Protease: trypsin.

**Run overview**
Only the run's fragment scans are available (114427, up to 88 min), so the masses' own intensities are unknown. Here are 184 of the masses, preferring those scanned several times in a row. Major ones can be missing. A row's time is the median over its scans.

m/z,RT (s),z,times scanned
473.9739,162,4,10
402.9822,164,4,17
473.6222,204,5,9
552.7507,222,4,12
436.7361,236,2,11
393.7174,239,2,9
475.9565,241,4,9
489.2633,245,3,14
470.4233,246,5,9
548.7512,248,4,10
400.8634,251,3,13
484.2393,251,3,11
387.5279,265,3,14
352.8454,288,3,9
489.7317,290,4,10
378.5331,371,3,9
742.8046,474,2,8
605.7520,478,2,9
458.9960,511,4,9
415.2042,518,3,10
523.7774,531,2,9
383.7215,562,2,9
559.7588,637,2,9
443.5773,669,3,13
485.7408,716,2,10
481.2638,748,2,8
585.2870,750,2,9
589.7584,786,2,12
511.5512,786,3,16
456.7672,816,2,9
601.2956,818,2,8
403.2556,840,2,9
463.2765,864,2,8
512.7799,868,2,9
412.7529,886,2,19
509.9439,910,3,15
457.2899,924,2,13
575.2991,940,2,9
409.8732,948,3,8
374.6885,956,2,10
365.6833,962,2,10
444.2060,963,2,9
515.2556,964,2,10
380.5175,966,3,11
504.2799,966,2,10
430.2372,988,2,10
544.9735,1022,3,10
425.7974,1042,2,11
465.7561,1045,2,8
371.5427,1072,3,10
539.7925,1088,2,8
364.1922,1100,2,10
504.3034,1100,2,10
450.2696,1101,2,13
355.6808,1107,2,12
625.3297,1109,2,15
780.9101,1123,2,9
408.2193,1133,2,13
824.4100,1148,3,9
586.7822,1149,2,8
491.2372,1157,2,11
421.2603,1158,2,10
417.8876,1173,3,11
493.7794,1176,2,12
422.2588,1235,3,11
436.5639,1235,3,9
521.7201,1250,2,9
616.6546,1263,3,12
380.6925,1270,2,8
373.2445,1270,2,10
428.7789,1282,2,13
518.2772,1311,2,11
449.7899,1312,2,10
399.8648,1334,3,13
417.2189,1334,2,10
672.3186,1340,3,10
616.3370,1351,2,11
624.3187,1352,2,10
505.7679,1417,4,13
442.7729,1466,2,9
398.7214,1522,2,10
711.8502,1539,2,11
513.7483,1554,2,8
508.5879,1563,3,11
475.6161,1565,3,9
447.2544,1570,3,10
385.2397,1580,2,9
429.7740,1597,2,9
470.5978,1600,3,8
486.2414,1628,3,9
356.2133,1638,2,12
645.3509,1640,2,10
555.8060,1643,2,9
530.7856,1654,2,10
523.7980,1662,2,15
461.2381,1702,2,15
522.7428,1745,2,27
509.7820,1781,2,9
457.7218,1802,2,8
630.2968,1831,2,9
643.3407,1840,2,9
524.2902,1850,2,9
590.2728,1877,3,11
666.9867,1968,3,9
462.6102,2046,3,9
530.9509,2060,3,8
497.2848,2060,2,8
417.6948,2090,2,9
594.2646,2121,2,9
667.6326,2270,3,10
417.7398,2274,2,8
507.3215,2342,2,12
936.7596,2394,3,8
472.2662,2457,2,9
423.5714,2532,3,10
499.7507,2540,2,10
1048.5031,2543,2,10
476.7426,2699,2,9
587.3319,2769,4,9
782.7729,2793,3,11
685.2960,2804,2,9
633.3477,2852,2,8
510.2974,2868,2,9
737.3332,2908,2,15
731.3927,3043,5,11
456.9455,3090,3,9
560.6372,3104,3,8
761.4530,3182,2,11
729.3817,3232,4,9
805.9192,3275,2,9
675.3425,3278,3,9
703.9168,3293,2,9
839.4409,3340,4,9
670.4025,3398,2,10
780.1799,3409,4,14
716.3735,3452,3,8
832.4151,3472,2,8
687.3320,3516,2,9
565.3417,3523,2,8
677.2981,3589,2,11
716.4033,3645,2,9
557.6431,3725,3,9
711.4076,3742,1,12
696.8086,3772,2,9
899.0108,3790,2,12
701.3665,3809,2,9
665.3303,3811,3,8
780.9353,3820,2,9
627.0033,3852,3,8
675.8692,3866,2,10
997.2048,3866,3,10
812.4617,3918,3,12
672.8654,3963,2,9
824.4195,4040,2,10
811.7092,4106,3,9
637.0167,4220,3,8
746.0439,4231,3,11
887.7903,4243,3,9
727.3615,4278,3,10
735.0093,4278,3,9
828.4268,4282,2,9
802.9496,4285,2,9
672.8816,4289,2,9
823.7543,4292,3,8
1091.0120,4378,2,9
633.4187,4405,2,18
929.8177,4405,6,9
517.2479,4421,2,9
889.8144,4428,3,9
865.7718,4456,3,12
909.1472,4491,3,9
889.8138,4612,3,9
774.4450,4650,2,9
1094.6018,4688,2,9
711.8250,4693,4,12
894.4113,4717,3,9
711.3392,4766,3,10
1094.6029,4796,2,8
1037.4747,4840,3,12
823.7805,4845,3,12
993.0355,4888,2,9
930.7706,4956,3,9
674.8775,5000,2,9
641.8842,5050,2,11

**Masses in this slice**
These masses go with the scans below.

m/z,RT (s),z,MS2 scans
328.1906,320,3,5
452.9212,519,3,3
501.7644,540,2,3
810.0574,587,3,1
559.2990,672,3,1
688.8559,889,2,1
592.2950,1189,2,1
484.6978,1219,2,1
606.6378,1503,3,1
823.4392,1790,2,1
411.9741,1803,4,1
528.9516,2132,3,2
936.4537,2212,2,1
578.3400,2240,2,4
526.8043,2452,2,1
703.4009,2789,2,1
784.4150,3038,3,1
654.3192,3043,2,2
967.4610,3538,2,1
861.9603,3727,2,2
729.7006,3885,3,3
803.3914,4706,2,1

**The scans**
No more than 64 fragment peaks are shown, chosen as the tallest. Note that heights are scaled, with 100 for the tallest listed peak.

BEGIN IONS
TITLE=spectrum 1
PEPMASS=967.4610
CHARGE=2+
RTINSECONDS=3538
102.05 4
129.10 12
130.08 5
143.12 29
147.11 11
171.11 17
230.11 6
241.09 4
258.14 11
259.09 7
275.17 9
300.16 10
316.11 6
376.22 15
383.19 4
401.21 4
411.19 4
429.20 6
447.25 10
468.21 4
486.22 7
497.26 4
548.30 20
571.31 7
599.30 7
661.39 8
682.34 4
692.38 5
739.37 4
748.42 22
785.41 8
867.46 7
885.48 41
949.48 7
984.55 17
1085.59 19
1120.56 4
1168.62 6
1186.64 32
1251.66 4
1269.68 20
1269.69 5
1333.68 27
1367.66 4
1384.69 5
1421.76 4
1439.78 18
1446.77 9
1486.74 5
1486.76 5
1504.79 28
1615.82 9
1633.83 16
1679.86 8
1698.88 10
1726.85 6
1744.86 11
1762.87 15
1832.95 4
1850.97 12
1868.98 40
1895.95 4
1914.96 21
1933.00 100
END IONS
Peptide candidates:
  GIEEGLMTTVHSMTATQK | 0.90
Ions assigned: {"102.05": "immonium E", "143.12": "a2+", "147.11": "y1+", "171.11": "b2+", "275.17": "y2+", "300.16": "b3+", "376.22": "y3+", "411.19": "b4-H2O+", "429.20": "b4+", "447.25": "y4+", "468.21": "b5-H2O+", "486.22": "b5+", "548.30": "y5+", "571.31": "a6+", "599.30": "b6+"}

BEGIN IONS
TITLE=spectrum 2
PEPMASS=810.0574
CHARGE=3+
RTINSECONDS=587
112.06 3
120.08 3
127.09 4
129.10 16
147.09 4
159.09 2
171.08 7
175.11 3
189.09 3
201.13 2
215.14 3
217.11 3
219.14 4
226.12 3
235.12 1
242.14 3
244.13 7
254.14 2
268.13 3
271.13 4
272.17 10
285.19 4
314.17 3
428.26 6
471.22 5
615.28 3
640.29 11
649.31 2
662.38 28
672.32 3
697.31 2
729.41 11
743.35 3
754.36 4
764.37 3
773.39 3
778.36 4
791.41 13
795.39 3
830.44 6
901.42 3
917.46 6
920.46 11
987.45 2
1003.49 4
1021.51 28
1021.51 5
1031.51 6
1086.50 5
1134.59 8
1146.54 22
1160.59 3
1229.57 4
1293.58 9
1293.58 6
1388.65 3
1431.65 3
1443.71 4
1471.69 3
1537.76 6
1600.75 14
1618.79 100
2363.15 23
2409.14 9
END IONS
Peptide candidates:
  RPSLSTSTSNDM(+15.99)ITEEPHGVPR as its M+1 isotope | 0.99
Ions assigned: {"272.17": "y2+", "428.26": "y4+", "662.38": "y6+", "754.36": "b14++", "791.41": "y7+", "830.44": "b8+", "917.46": "b9+", "920.46": "y8+", "987.45": "y18++", "1003.49": "y9-H2O+", "1021.51": "y9+", "1031.51": "b10+", "1134.59": "y10+", "1146.54": "b11+", "1229.57": "b12-CH4SO+", "1293.58": "b12+", "1388.65": "b13-H2O+", "1443.71": "b14-CH4SO+"}

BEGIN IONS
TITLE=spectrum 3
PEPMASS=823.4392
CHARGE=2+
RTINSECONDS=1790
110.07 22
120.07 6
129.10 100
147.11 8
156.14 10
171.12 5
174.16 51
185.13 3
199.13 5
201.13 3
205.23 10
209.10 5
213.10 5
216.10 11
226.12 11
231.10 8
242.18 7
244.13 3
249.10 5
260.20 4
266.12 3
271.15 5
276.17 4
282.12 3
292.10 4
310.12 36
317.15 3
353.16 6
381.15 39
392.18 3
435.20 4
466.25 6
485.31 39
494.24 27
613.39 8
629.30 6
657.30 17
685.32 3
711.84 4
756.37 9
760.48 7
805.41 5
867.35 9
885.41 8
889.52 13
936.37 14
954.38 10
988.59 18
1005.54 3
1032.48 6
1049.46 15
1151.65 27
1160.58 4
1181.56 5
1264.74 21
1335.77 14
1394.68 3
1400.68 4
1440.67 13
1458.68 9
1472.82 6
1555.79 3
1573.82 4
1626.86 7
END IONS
Peptide candidates:
  DGHALYVEFKPQLK as its M+1 isotope | 0.99
Ions assigned: {"110.07": "immonium H", "129.10": "y1-H2O+", "209.10": "internal HA", "260.20": "y2+", "266.12": "internal GHA", "276.17": "internal FK", "282.12": "a3+", "292.10": "b3-H2O+", "310.12": "b3+", "353.16": "a4+", "381.15": "b4+", "392.18": "internal YVE", "485.31": "y4+", "494.24": "b5+", "629.30": "a6+", "657.30": "b6+", "756.37": "b7+", "760.48": "y6+", "885.41": "b8+", "889.52": "y7+", "988.59": "y8+", "1032.48": "b9+", "1151.65": "y9+", "1160.58": "b10+", "1264.74": "y10+", "1335.77": "y11+", "1472.82": "y12+"}

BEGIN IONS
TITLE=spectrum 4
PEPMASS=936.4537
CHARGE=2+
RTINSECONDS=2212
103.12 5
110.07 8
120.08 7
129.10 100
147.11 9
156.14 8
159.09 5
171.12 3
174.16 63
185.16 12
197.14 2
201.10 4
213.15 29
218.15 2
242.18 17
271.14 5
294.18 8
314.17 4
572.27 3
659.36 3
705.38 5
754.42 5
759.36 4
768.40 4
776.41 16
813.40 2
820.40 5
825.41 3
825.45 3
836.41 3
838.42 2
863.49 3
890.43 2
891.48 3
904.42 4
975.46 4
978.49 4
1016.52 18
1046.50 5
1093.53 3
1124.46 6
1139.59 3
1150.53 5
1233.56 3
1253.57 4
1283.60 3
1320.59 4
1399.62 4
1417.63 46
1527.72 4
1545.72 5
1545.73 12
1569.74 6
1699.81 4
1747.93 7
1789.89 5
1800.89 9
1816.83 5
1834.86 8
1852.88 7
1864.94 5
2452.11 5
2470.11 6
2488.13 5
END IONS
Peptide candidates: none found

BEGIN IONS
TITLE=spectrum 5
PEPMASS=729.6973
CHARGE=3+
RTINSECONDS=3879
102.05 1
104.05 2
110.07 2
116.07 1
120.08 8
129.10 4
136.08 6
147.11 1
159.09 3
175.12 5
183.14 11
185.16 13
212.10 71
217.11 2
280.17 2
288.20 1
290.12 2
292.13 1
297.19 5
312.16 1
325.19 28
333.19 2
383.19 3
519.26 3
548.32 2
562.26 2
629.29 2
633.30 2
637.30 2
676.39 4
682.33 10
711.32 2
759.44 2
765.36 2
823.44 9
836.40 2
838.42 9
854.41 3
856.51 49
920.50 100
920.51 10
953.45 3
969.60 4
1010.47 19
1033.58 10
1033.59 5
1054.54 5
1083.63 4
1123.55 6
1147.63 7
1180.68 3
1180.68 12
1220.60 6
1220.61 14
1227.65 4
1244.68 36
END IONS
Peptide candidates:
  FSQSLGYALPIGDGVYWASR | 0.99
Ions assigned: {"120.08": "immonium F", "136.08": "immonium Y", "159.09": "immonium W", "175.12": "y1+", "333.19": "y3+", "519.26": "y4+", "682.33": "y5+", "765.36": "b7-H2O+", "836.40": "b8-H2O+", "838.42": "y7+", "854.41": "b8+", "953.45": "y8+", "1010.47": "y9+", "1123.55": "y10+", "1220.61": "y11+"}

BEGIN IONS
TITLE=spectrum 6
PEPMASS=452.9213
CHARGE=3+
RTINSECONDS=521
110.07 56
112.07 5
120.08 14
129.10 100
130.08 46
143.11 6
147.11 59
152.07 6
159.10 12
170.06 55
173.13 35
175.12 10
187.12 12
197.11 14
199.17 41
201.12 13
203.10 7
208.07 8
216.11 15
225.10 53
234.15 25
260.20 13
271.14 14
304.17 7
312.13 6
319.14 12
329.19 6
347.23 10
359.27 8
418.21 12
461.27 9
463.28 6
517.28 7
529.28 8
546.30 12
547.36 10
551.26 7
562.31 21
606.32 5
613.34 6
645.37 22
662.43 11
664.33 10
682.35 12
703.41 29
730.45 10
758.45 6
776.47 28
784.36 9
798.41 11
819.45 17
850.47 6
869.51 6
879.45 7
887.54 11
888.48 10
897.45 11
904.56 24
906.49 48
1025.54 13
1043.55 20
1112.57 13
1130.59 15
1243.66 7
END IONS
Peptide candidates:
  LISHSGSLTNLSK | 0.99
Ions assigned: {"110.07": "immonium H", "147.11": "y1+", "234.15": "y2+", "312.13": "internal SHS", "329.19": "internal LTN", "347.23": "y3+", "461.27": "y4+", "562.31": "y5+", "613.34": "y12-H2O++", "664.33": "b7-H2O+", "682.35": "b7+", "819.45": "y8+", "888.48": "y9-H2O+", "906.49": "y9+", "1025.54": "y10-H2O+", "1043.55": "y10+", "1112.57": "y11-H2O+", "1130.59": "y11+", "1243.66": "y12+"}

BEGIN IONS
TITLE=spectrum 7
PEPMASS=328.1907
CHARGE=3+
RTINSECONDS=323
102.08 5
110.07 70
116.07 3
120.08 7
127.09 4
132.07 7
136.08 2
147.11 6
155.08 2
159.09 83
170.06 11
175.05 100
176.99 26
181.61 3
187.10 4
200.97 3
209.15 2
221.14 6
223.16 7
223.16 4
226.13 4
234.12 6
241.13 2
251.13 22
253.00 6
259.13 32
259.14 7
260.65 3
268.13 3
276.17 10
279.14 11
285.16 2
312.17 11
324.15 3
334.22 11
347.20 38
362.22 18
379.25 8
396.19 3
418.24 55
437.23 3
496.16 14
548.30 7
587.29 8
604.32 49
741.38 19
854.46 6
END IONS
Peptide candidates:
  KIHWAATR | 0.99
Ions assigned: {"110.07": "immonium H", "159.09": "immonium W", "181.61": "b3-NH3++", "259.14": "y2-NH3+", "276.17": "y2+", "324.15": "internal HW", "347.20": "y3+", "362.22": "b3-NH3+", "379.25": "b3+", "418.24": "y4+", "437.23": "internal IHW", "548.30": "b4-NH3+", "587.29": "y5-NH3+", "604.32": "y5+", "741.38": "y6+", "854.46": "y7+"}

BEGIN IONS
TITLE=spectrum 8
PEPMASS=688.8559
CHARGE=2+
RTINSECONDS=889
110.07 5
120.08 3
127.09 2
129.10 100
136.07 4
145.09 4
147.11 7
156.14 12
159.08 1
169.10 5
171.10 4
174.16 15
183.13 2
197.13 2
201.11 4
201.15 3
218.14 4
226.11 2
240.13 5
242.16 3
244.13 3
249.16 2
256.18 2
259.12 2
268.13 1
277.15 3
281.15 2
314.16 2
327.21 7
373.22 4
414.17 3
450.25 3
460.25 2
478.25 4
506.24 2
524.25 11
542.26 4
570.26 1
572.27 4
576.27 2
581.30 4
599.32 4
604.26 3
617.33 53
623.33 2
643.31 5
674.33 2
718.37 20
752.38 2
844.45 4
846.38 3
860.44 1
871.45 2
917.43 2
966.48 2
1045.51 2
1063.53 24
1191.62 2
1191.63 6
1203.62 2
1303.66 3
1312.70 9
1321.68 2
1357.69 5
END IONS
Peptide candidates:
  GQKPVDEYLEAK | 0.85
  anything else | 0.15
Ions assigned: {"129.10": "y1-H2O+", "136.07": "immonium Y", "147.11": "y1+", "623.33": "y5+", "752.38": "y6+", "917.43": "b8+", "966.48": "y8+", "1045.51": "y9-H2O+", "1063.53": "y9+", "1191.63": "y10+"}

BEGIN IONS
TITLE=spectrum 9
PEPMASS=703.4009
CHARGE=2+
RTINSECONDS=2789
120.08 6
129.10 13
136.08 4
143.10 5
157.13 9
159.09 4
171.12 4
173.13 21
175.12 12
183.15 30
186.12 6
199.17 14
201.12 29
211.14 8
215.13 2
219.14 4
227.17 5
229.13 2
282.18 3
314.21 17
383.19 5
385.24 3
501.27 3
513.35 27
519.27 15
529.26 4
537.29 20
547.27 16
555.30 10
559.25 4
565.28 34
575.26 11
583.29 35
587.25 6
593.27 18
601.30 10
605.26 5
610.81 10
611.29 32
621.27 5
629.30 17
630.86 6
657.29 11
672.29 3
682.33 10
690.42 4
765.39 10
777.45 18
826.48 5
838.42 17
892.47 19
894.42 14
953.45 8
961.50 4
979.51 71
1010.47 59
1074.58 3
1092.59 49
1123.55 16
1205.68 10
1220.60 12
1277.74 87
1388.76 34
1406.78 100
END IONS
Peptide candidates:
  SLIISDSSLTTLR | 0.99
Ions assigned: {"173.13": "a2+", "175.12": "y1+", "201.12": "b2+", "314.21": "b3+", "690.42": "y6+", "777.45": "y7+", "892.47": "y8+", "961.50": "y9-H2O+", "979.51": "y9+", "1074.58": "y10-H2O+", "1092.59": "y10+", "1205.68": "y11+"}

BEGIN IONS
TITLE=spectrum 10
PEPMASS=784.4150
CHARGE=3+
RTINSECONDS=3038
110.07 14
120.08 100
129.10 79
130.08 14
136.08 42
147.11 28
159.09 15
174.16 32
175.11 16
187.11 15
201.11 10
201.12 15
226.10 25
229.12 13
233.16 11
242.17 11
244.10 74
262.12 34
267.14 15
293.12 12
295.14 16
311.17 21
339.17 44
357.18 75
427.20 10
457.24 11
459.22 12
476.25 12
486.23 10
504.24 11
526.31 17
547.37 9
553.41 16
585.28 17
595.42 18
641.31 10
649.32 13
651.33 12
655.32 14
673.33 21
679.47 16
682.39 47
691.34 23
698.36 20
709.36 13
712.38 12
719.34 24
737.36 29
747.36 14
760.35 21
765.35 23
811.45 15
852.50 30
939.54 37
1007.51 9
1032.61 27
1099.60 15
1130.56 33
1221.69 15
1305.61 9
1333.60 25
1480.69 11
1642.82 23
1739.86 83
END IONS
Peptide candidates:
  FQATHILDFGPGGASGLGVLTHR | 0.90
Ions assigned: {"110.07": "immonium H", "120.08": "immonium F", "427.20": "internal PGGASG", "526.31": "y4+", "585.28": "b5+", "682.39": "y6+", "698.36": "b6+", "811.45": "b7+", "852.50": "y8+", "939.54": "y9+", "1130.56": "b10+", "1221.69": "y13+"}

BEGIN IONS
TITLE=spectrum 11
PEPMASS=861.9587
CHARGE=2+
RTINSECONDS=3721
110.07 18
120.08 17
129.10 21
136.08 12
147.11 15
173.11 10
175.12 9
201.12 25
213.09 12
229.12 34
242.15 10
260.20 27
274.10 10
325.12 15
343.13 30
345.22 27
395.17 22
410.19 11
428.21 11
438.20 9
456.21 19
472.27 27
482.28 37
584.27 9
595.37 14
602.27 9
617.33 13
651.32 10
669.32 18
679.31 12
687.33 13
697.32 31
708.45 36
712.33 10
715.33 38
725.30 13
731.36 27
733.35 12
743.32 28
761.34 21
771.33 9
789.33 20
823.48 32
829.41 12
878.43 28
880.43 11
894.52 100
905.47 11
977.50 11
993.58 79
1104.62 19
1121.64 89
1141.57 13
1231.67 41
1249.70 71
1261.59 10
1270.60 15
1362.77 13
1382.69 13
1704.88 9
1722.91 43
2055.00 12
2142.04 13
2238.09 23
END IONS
Peptide candidates:
  DGTSLQQVADLIHGLR | 0.99
Ions assigned: {"110.07": "immonium H", "175.12": "y1+", "201.12": "internal SL", "229.12": "internal DL", "242.15": "internal LQ", "274.10": "b3+", "345.22": "y3+", "456.21": "b5-H2O+", "482.28": "y4+", "584.27": "b6-H2O+", "595.37": "y5+", "602.27": "b6+", "708.45": "y6+", "712.33": "b7-H2O+", "823.48": "y7+", "829.41": "b8+", "894.52": "y8+", "993.58": "y9+", "1104.62": "y10-NH3+", "1121.64": "y10+", "1249.70": "y11+", "1362.77": "y12+", "1722.91": "precursor+"}

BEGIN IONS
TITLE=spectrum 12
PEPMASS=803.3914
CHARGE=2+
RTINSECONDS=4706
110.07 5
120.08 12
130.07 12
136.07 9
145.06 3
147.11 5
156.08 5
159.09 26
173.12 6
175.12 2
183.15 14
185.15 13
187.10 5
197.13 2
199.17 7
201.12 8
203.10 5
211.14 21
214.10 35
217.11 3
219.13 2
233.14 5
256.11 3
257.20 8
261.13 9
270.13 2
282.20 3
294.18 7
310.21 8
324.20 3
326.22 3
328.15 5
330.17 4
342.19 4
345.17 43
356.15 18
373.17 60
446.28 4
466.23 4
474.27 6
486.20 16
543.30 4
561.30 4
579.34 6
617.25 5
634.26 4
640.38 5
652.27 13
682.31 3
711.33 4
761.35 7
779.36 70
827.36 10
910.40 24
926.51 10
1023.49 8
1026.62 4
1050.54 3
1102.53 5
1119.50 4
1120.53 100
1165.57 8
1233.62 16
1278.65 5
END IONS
Peptide candidates:
  WWIPLMPSEGDFK | 0.99
Ions assigned: {"120.08": "immonium F", "147.11": "y1+", "159.09": "immonium W", "183.15": "internal IP-CO", "211.14": "internal IP", "294.18": "y2+", "345.17": "a2+", "373.17": "b2+", "466.23": "y4+", "682.31": "y6+", "761.35": "y7-H2O+", "779.36": "y7+", "910.40": "y8+", "1023.49": "y9+", "1102.53": "y10-H2O+", "1120.53": "y10+", "1233.62": "y11+"}

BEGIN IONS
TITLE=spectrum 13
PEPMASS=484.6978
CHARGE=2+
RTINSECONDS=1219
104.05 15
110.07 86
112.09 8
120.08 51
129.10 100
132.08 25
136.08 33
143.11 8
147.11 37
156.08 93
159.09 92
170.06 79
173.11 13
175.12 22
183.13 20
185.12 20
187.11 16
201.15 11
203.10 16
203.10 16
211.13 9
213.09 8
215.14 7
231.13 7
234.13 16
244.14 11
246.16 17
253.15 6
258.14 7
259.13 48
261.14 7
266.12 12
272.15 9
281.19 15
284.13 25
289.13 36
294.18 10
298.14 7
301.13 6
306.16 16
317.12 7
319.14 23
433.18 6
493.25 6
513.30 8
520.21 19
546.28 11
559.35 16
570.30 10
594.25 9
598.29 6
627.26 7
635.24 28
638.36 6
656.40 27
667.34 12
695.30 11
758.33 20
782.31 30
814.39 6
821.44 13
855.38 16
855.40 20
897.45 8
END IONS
Peptide candidates:
  WFDSNYH | 0.90
Ions assigned: {"110.07": "immonium H", "120.08": "immonium F", "136.08": "immonium Y", "159.09": "immonium W", "301.13": "y2-H2O+", "306.16": "a2+", "319.14": "y2+", "433.18": "y3+", "520.21": "y4+", "635.24": "y5+", "782.31": "y6+"}

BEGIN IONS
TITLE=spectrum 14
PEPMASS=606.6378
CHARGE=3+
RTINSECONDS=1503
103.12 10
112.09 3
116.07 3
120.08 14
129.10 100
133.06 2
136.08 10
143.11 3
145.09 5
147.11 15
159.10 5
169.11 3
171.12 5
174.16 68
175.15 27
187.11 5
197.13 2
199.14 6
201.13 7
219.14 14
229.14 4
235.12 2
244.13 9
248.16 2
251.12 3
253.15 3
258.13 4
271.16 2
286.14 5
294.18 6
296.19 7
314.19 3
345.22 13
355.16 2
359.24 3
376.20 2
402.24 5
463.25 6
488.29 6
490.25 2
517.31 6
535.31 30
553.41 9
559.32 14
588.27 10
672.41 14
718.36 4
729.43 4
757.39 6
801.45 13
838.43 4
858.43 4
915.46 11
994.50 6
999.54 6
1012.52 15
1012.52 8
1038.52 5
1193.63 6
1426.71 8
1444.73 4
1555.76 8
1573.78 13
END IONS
Peptide candidates:
  DKEQEEEKELAEALR as its M+1 isotope | 0.99
Ions assigned: {"244.13": "b2+", "251.12": "b4++", "271.16": "y5-H2O++", "355.16": "b3-H2O+", "359.24": "y3+", "488.29": "y4+", "559.32": "y5+", "672.41": "y6+", "801.45": "y7+", "1426.71": "y12-H2O+", "1444.73": "y12+", "1555.76": "y13-H2O+", "1573.78": "y13+"}

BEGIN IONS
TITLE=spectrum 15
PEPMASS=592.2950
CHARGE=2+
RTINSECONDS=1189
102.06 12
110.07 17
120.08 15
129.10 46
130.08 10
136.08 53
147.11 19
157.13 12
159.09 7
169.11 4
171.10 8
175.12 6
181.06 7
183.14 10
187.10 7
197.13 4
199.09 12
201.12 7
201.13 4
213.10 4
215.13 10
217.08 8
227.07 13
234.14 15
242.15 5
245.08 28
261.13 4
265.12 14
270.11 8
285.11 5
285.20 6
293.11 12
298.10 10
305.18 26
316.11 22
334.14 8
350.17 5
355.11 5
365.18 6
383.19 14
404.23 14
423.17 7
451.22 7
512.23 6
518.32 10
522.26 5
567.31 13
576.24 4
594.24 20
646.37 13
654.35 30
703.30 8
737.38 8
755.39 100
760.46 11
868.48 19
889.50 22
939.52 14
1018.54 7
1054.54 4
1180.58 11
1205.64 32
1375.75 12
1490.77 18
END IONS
Peptide candidates:
  EDAITSYVASK | 0.99
Ions assigned: {"102.06": "a1+", "136.08": "immonium Y", "217.08": "a2+", "227.07": "b2-H2O+", "234.14": "y2+", "245.08": "b2+", "298.10": "b3-H2O+", "305.18": "y3+", "316.11": "b3+", "350.17": "internal SYV", "451.22": "internal TSYV", "512.23": "b5-H2O+", "567.31": "y5+", "654.35": "y6+", "737.38": "y7-H2O+", "755.39": "y7+", "868.48": "y8+", "939.52": "y9+", "1054.54": "y10+"}

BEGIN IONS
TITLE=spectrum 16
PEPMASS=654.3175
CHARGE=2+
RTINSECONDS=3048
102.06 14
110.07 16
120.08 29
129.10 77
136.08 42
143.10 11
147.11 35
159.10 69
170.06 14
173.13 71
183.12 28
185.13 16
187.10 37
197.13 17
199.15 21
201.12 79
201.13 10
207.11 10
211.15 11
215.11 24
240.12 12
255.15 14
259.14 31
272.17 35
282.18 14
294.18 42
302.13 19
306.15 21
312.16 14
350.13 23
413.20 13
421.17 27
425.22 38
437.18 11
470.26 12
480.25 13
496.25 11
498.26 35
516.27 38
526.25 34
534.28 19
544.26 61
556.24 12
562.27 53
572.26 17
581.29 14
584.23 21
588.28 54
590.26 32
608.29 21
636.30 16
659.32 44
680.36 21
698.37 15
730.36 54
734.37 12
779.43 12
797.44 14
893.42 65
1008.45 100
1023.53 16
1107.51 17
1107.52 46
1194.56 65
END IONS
Peptide candidates:
  ISVDYAAYMFK | 0.99
Ions assigned: {"120.08": "immonium F", "136.08": "immonium Y", "173.13": "a2+", "201.12": "b2+", "282.18": "b3-H2O+", "302.13": "internal SVD", "306.15": "internal YAA", "350.13": "internal DYA", "421.17": "internal DYAA", "425.22": "y3+", "437.18": "internal AAYM", "588.28": "y4+", "659.32": "y5+", "730.36": "y6+", "893.42": "y7+", "1008.45": "y8+", "1107.52": "y9+", "1194.56": "y10+"}

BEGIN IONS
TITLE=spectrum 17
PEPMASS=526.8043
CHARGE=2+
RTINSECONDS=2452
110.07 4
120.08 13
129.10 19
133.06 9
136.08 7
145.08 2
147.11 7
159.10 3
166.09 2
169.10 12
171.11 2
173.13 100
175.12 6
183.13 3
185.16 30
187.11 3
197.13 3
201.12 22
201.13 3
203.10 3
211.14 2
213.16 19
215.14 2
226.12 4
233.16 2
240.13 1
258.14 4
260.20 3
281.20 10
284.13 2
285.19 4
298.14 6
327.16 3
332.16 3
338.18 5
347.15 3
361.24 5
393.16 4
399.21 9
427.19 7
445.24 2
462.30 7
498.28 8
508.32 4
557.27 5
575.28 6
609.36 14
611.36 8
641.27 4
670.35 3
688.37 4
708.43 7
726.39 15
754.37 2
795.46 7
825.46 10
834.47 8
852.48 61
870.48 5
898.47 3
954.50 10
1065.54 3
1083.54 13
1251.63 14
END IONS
Peptide candidates:
  SLGSVFTTIK | 0.99
Ions assigned: {"120.08": "immonium F", "171.11": "internal LG", "173.13": "a2+", "201.12": "b2+", "203.10": "internal TT", "240.13": "b3-H2O+", "258.14": "b3+", "260.20": "y2+", "327.16": "b4-H2O+", "361.24": "y3+", "609.36": "y5+", "708.43": "y6+", "795.46": "y7+", "834.47": "y8-H2O+", "852.48": "y8+"}

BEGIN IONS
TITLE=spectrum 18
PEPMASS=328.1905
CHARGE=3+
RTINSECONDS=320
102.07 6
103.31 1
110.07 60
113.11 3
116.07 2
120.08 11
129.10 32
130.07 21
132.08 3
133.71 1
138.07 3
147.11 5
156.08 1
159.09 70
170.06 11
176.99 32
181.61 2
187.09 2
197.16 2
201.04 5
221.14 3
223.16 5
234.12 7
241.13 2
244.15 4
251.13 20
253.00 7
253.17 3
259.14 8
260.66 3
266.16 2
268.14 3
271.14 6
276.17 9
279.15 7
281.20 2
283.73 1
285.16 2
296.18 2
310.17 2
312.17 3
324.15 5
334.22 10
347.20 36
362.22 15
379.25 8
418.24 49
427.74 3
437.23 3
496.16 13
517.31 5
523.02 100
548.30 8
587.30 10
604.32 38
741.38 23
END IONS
Same precursor as scan 7 and at about the same time. The peaks in common include that scan's b3+, y2+, y3+, y4+, y5+ and y6+.
Peptide candidates:
  KIHWAATR | 0.99
Ions assigned: {"110.07": "immonium H", "159.09": "immonium W", "181.61": "b3-NH3++", "259.14": "y2-NH3+", "276.17": "y2+", "310.17": "b5-NH3++", "324.15": "internal HW", "347.20": "y3+", "362.22": "b3-NH3+", "379.25": "b3+", "418.24": "y4+", "427.74": "y7++", "437.23": "internal IHW", "548.30": "b4-NH3+", "587.30": "y5-NH3+", "604.32": "y5+", "741.38": "y6+"}

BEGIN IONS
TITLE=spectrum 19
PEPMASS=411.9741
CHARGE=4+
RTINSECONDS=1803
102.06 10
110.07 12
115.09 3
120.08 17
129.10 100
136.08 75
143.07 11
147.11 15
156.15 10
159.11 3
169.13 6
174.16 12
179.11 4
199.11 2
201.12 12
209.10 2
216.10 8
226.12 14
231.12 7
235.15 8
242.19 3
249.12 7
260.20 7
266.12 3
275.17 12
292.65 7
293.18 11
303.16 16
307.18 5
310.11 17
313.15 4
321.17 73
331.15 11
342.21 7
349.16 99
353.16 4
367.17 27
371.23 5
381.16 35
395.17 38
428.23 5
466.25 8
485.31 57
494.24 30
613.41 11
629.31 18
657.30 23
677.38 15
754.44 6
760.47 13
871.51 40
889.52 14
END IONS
Peptide candidates:
  DGHALYVEFKPQLK | 0.99
Ions assigned: {"102.06": "immonium E", "110.07": "immonium H", "120.08": "immonium F", "129.10": "y1-H2O+", "136.08": "immonium Y", "147.11": "y1+", "209.10": "internal HA", "226.12": "internal PQ", "242.19": "y2-H2O+", "260.20": "y2+", "266.12": "internal GHA", "310.11": "b3+", "353.16": "a4+", "371.23": "y3-NH3+", "381.16": "b4+", "485.31": "y4+", "494.24": "b5+", "613.41": "y5+", "629.31": "a6+", "657.30": "b6+", "760.47": "y6+", "871.51": "y7-H2O+", "889.52": "y7+"}

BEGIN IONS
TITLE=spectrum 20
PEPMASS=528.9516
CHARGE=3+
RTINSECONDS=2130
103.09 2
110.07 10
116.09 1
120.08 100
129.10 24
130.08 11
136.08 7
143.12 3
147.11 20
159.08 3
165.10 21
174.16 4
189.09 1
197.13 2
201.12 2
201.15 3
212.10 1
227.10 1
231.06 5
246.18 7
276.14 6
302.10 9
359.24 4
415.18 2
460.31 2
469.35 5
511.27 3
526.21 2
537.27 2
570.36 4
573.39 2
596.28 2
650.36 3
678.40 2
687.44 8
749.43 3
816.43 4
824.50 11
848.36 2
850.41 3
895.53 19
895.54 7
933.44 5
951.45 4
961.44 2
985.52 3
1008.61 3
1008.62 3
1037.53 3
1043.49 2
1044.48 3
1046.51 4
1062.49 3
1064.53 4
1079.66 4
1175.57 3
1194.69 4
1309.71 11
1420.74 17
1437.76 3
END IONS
Peptide candidates:
  FQDDAIAHNLTLVK | 0.99
Ions assigned: {"110.07": "immonium H", "120.08": "immonium F", "129.10": "y1-H2O+", "147.11": "y1+", "231.06": "internal DD", "246.18": "y2+", "276.14": "b2+", "302.10": "internal DDA", "415.18": "internal DDAI", "460.31": "y4+", "573.39": "y5+", "687.44": "y6+", "824.50": "y7+", "895.53": "y8+", "1008.62": "y9+", "1079.66": "y10+", "1194.69": "y11+", "1309.71": "y12+", "1437.76": "y13+"}

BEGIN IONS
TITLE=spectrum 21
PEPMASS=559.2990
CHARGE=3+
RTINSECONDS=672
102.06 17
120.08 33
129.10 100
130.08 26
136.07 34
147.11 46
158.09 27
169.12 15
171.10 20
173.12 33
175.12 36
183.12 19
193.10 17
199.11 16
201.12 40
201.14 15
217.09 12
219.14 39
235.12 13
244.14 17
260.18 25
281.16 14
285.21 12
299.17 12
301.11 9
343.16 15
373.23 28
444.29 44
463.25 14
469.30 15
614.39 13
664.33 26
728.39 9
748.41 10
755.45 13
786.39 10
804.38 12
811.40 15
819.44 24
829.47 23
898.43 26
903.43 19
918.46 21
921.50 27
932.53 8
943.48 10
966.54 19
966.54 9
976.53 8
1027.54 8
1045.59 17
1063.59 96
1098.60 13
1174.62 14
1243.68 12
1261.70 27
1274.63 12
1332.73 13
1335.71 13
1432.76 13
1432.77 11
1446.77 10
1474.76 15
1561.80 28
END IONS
Peptide candidates:
  IDNAPTPHNTPASVLK as its M+1 isotope | 0.99
Ions assigned: {"147.11": "y1+", "301.11": "internal DNA", "343.16": "b3+", "614.39": "y6+", "829.47": "y8+", "966.54": "y9+", "1045.59": "y10-H2O+", "1063.59": "y10+", "1243.68": "y12-H2O+", "1261.70": "y12+", "1332.73": "y13+", "1446.77": "y14+", "1561.80": "y15+"}

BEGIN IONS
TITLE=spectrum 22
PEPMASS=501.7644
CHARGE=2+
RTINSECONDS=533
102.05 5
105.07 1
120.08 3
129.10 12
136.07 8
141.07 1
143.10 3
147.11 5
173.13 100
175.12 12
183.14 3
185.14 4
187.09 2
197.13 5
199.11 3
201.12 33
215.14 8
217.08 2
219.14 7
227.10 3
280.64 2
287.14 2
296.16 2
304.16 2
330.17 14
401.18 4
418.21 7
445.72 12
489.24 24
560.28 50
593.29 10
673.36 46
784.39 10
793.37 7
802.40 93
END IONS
Peptide candidates:
  SIELAANER | 0.99
Ions assigned: {"102.05": "immonium E", "173.13": "a2+", "175.12": "y1+", "201.12": "b2+", "280.64": "y5++", "287.14": "y2-NH3+", "304.16": "y2+", "330.17": "b3+", "401.18": "y3-NH3+", "418.21": "y3+", "489.24": "y4+", "560.28": "y5+", "673.36": "y6+", "784.39": "y7-H2O+", "802.40": "y7+"}

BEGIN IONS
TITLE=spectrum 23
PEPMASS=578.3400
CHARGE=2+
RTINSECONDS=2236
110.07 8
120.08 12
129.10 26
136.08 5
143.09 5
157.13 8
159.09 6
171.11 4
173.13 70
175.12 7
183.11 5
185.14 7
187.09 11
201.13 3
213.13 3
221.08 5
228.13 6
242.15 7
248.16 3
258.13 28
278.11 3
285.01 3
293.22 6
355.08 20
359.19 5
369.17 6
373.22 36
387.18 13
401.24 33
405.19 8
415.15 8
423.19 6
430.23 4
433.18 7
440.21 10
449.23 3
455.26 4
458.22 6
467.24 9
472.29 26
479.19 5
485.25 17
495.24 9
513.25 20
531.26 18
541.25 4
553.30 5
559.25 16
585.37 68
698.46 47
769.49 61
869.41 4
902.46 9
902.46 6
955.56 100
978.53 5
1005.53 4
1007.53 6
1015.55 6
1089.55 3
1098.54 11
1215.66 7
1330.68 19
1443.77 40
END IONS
Peptide candidates:
  SLGEAILVPTR | 0.99
Ions assigned: {"171.11": "internal LG", "173.13": "a2+", "175.12": "y1+", "359.19": "a4+", "373.22": "y3+", "387.18": "b4+", "430.23": "a5+", "440.21": "b5-H2O+", "455.26": "y4-NH3+", "458.22": "b5+", "472.29": "y4+", "553.30": "b6-H2O+", "585.37": "y5+", "698.46": "y6+", "769.49": "y7+", "955.56": "y9+"}

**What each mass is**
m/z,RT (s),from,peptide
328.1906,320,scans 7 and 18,KIHWAATR
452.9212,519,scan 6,LISHSGSLTNLSK
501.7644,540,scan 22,SIELAANER
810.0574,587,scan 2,RPSLSTSTSNDM(+15.99)ITEEPHGVPR as its M+1 isotope
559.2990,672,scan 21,IDNAPTPHNTPASVLK as its M+1 isotope
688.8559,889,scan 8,GQKPVDEYLEAK
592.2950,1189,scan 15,EDAITSYVASK
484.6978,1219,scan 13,WFDSNYH
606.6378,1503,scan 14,DKEQEEEKELAEALR as its M+1 isotope
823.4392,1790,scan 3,DGHALYVEFKPQLK as its M+1 isotope
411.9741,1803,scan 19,DGHALYVEFKPQLK
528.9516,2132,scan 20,FQDDAIAHNLTLVK
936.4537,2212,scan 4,unknown
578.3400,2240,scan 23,SLGEAILVPTR
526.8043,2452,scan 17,SLGSVFTTIK
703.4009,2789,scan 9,SLIISDSSLTTLR
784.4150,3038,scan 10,FQATHILDFGPGGASGLGVLTHR
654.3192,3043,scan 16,ISVDYAAYMFK
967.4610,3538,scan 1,GIEEGLMTTVHSMTATQK
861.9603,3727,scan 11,DGTSLQQVADLIHGLR
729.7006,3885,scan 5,FSQSLGYALPIGDGVYWASR
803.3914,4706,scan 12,WWIPLMPSEGDFK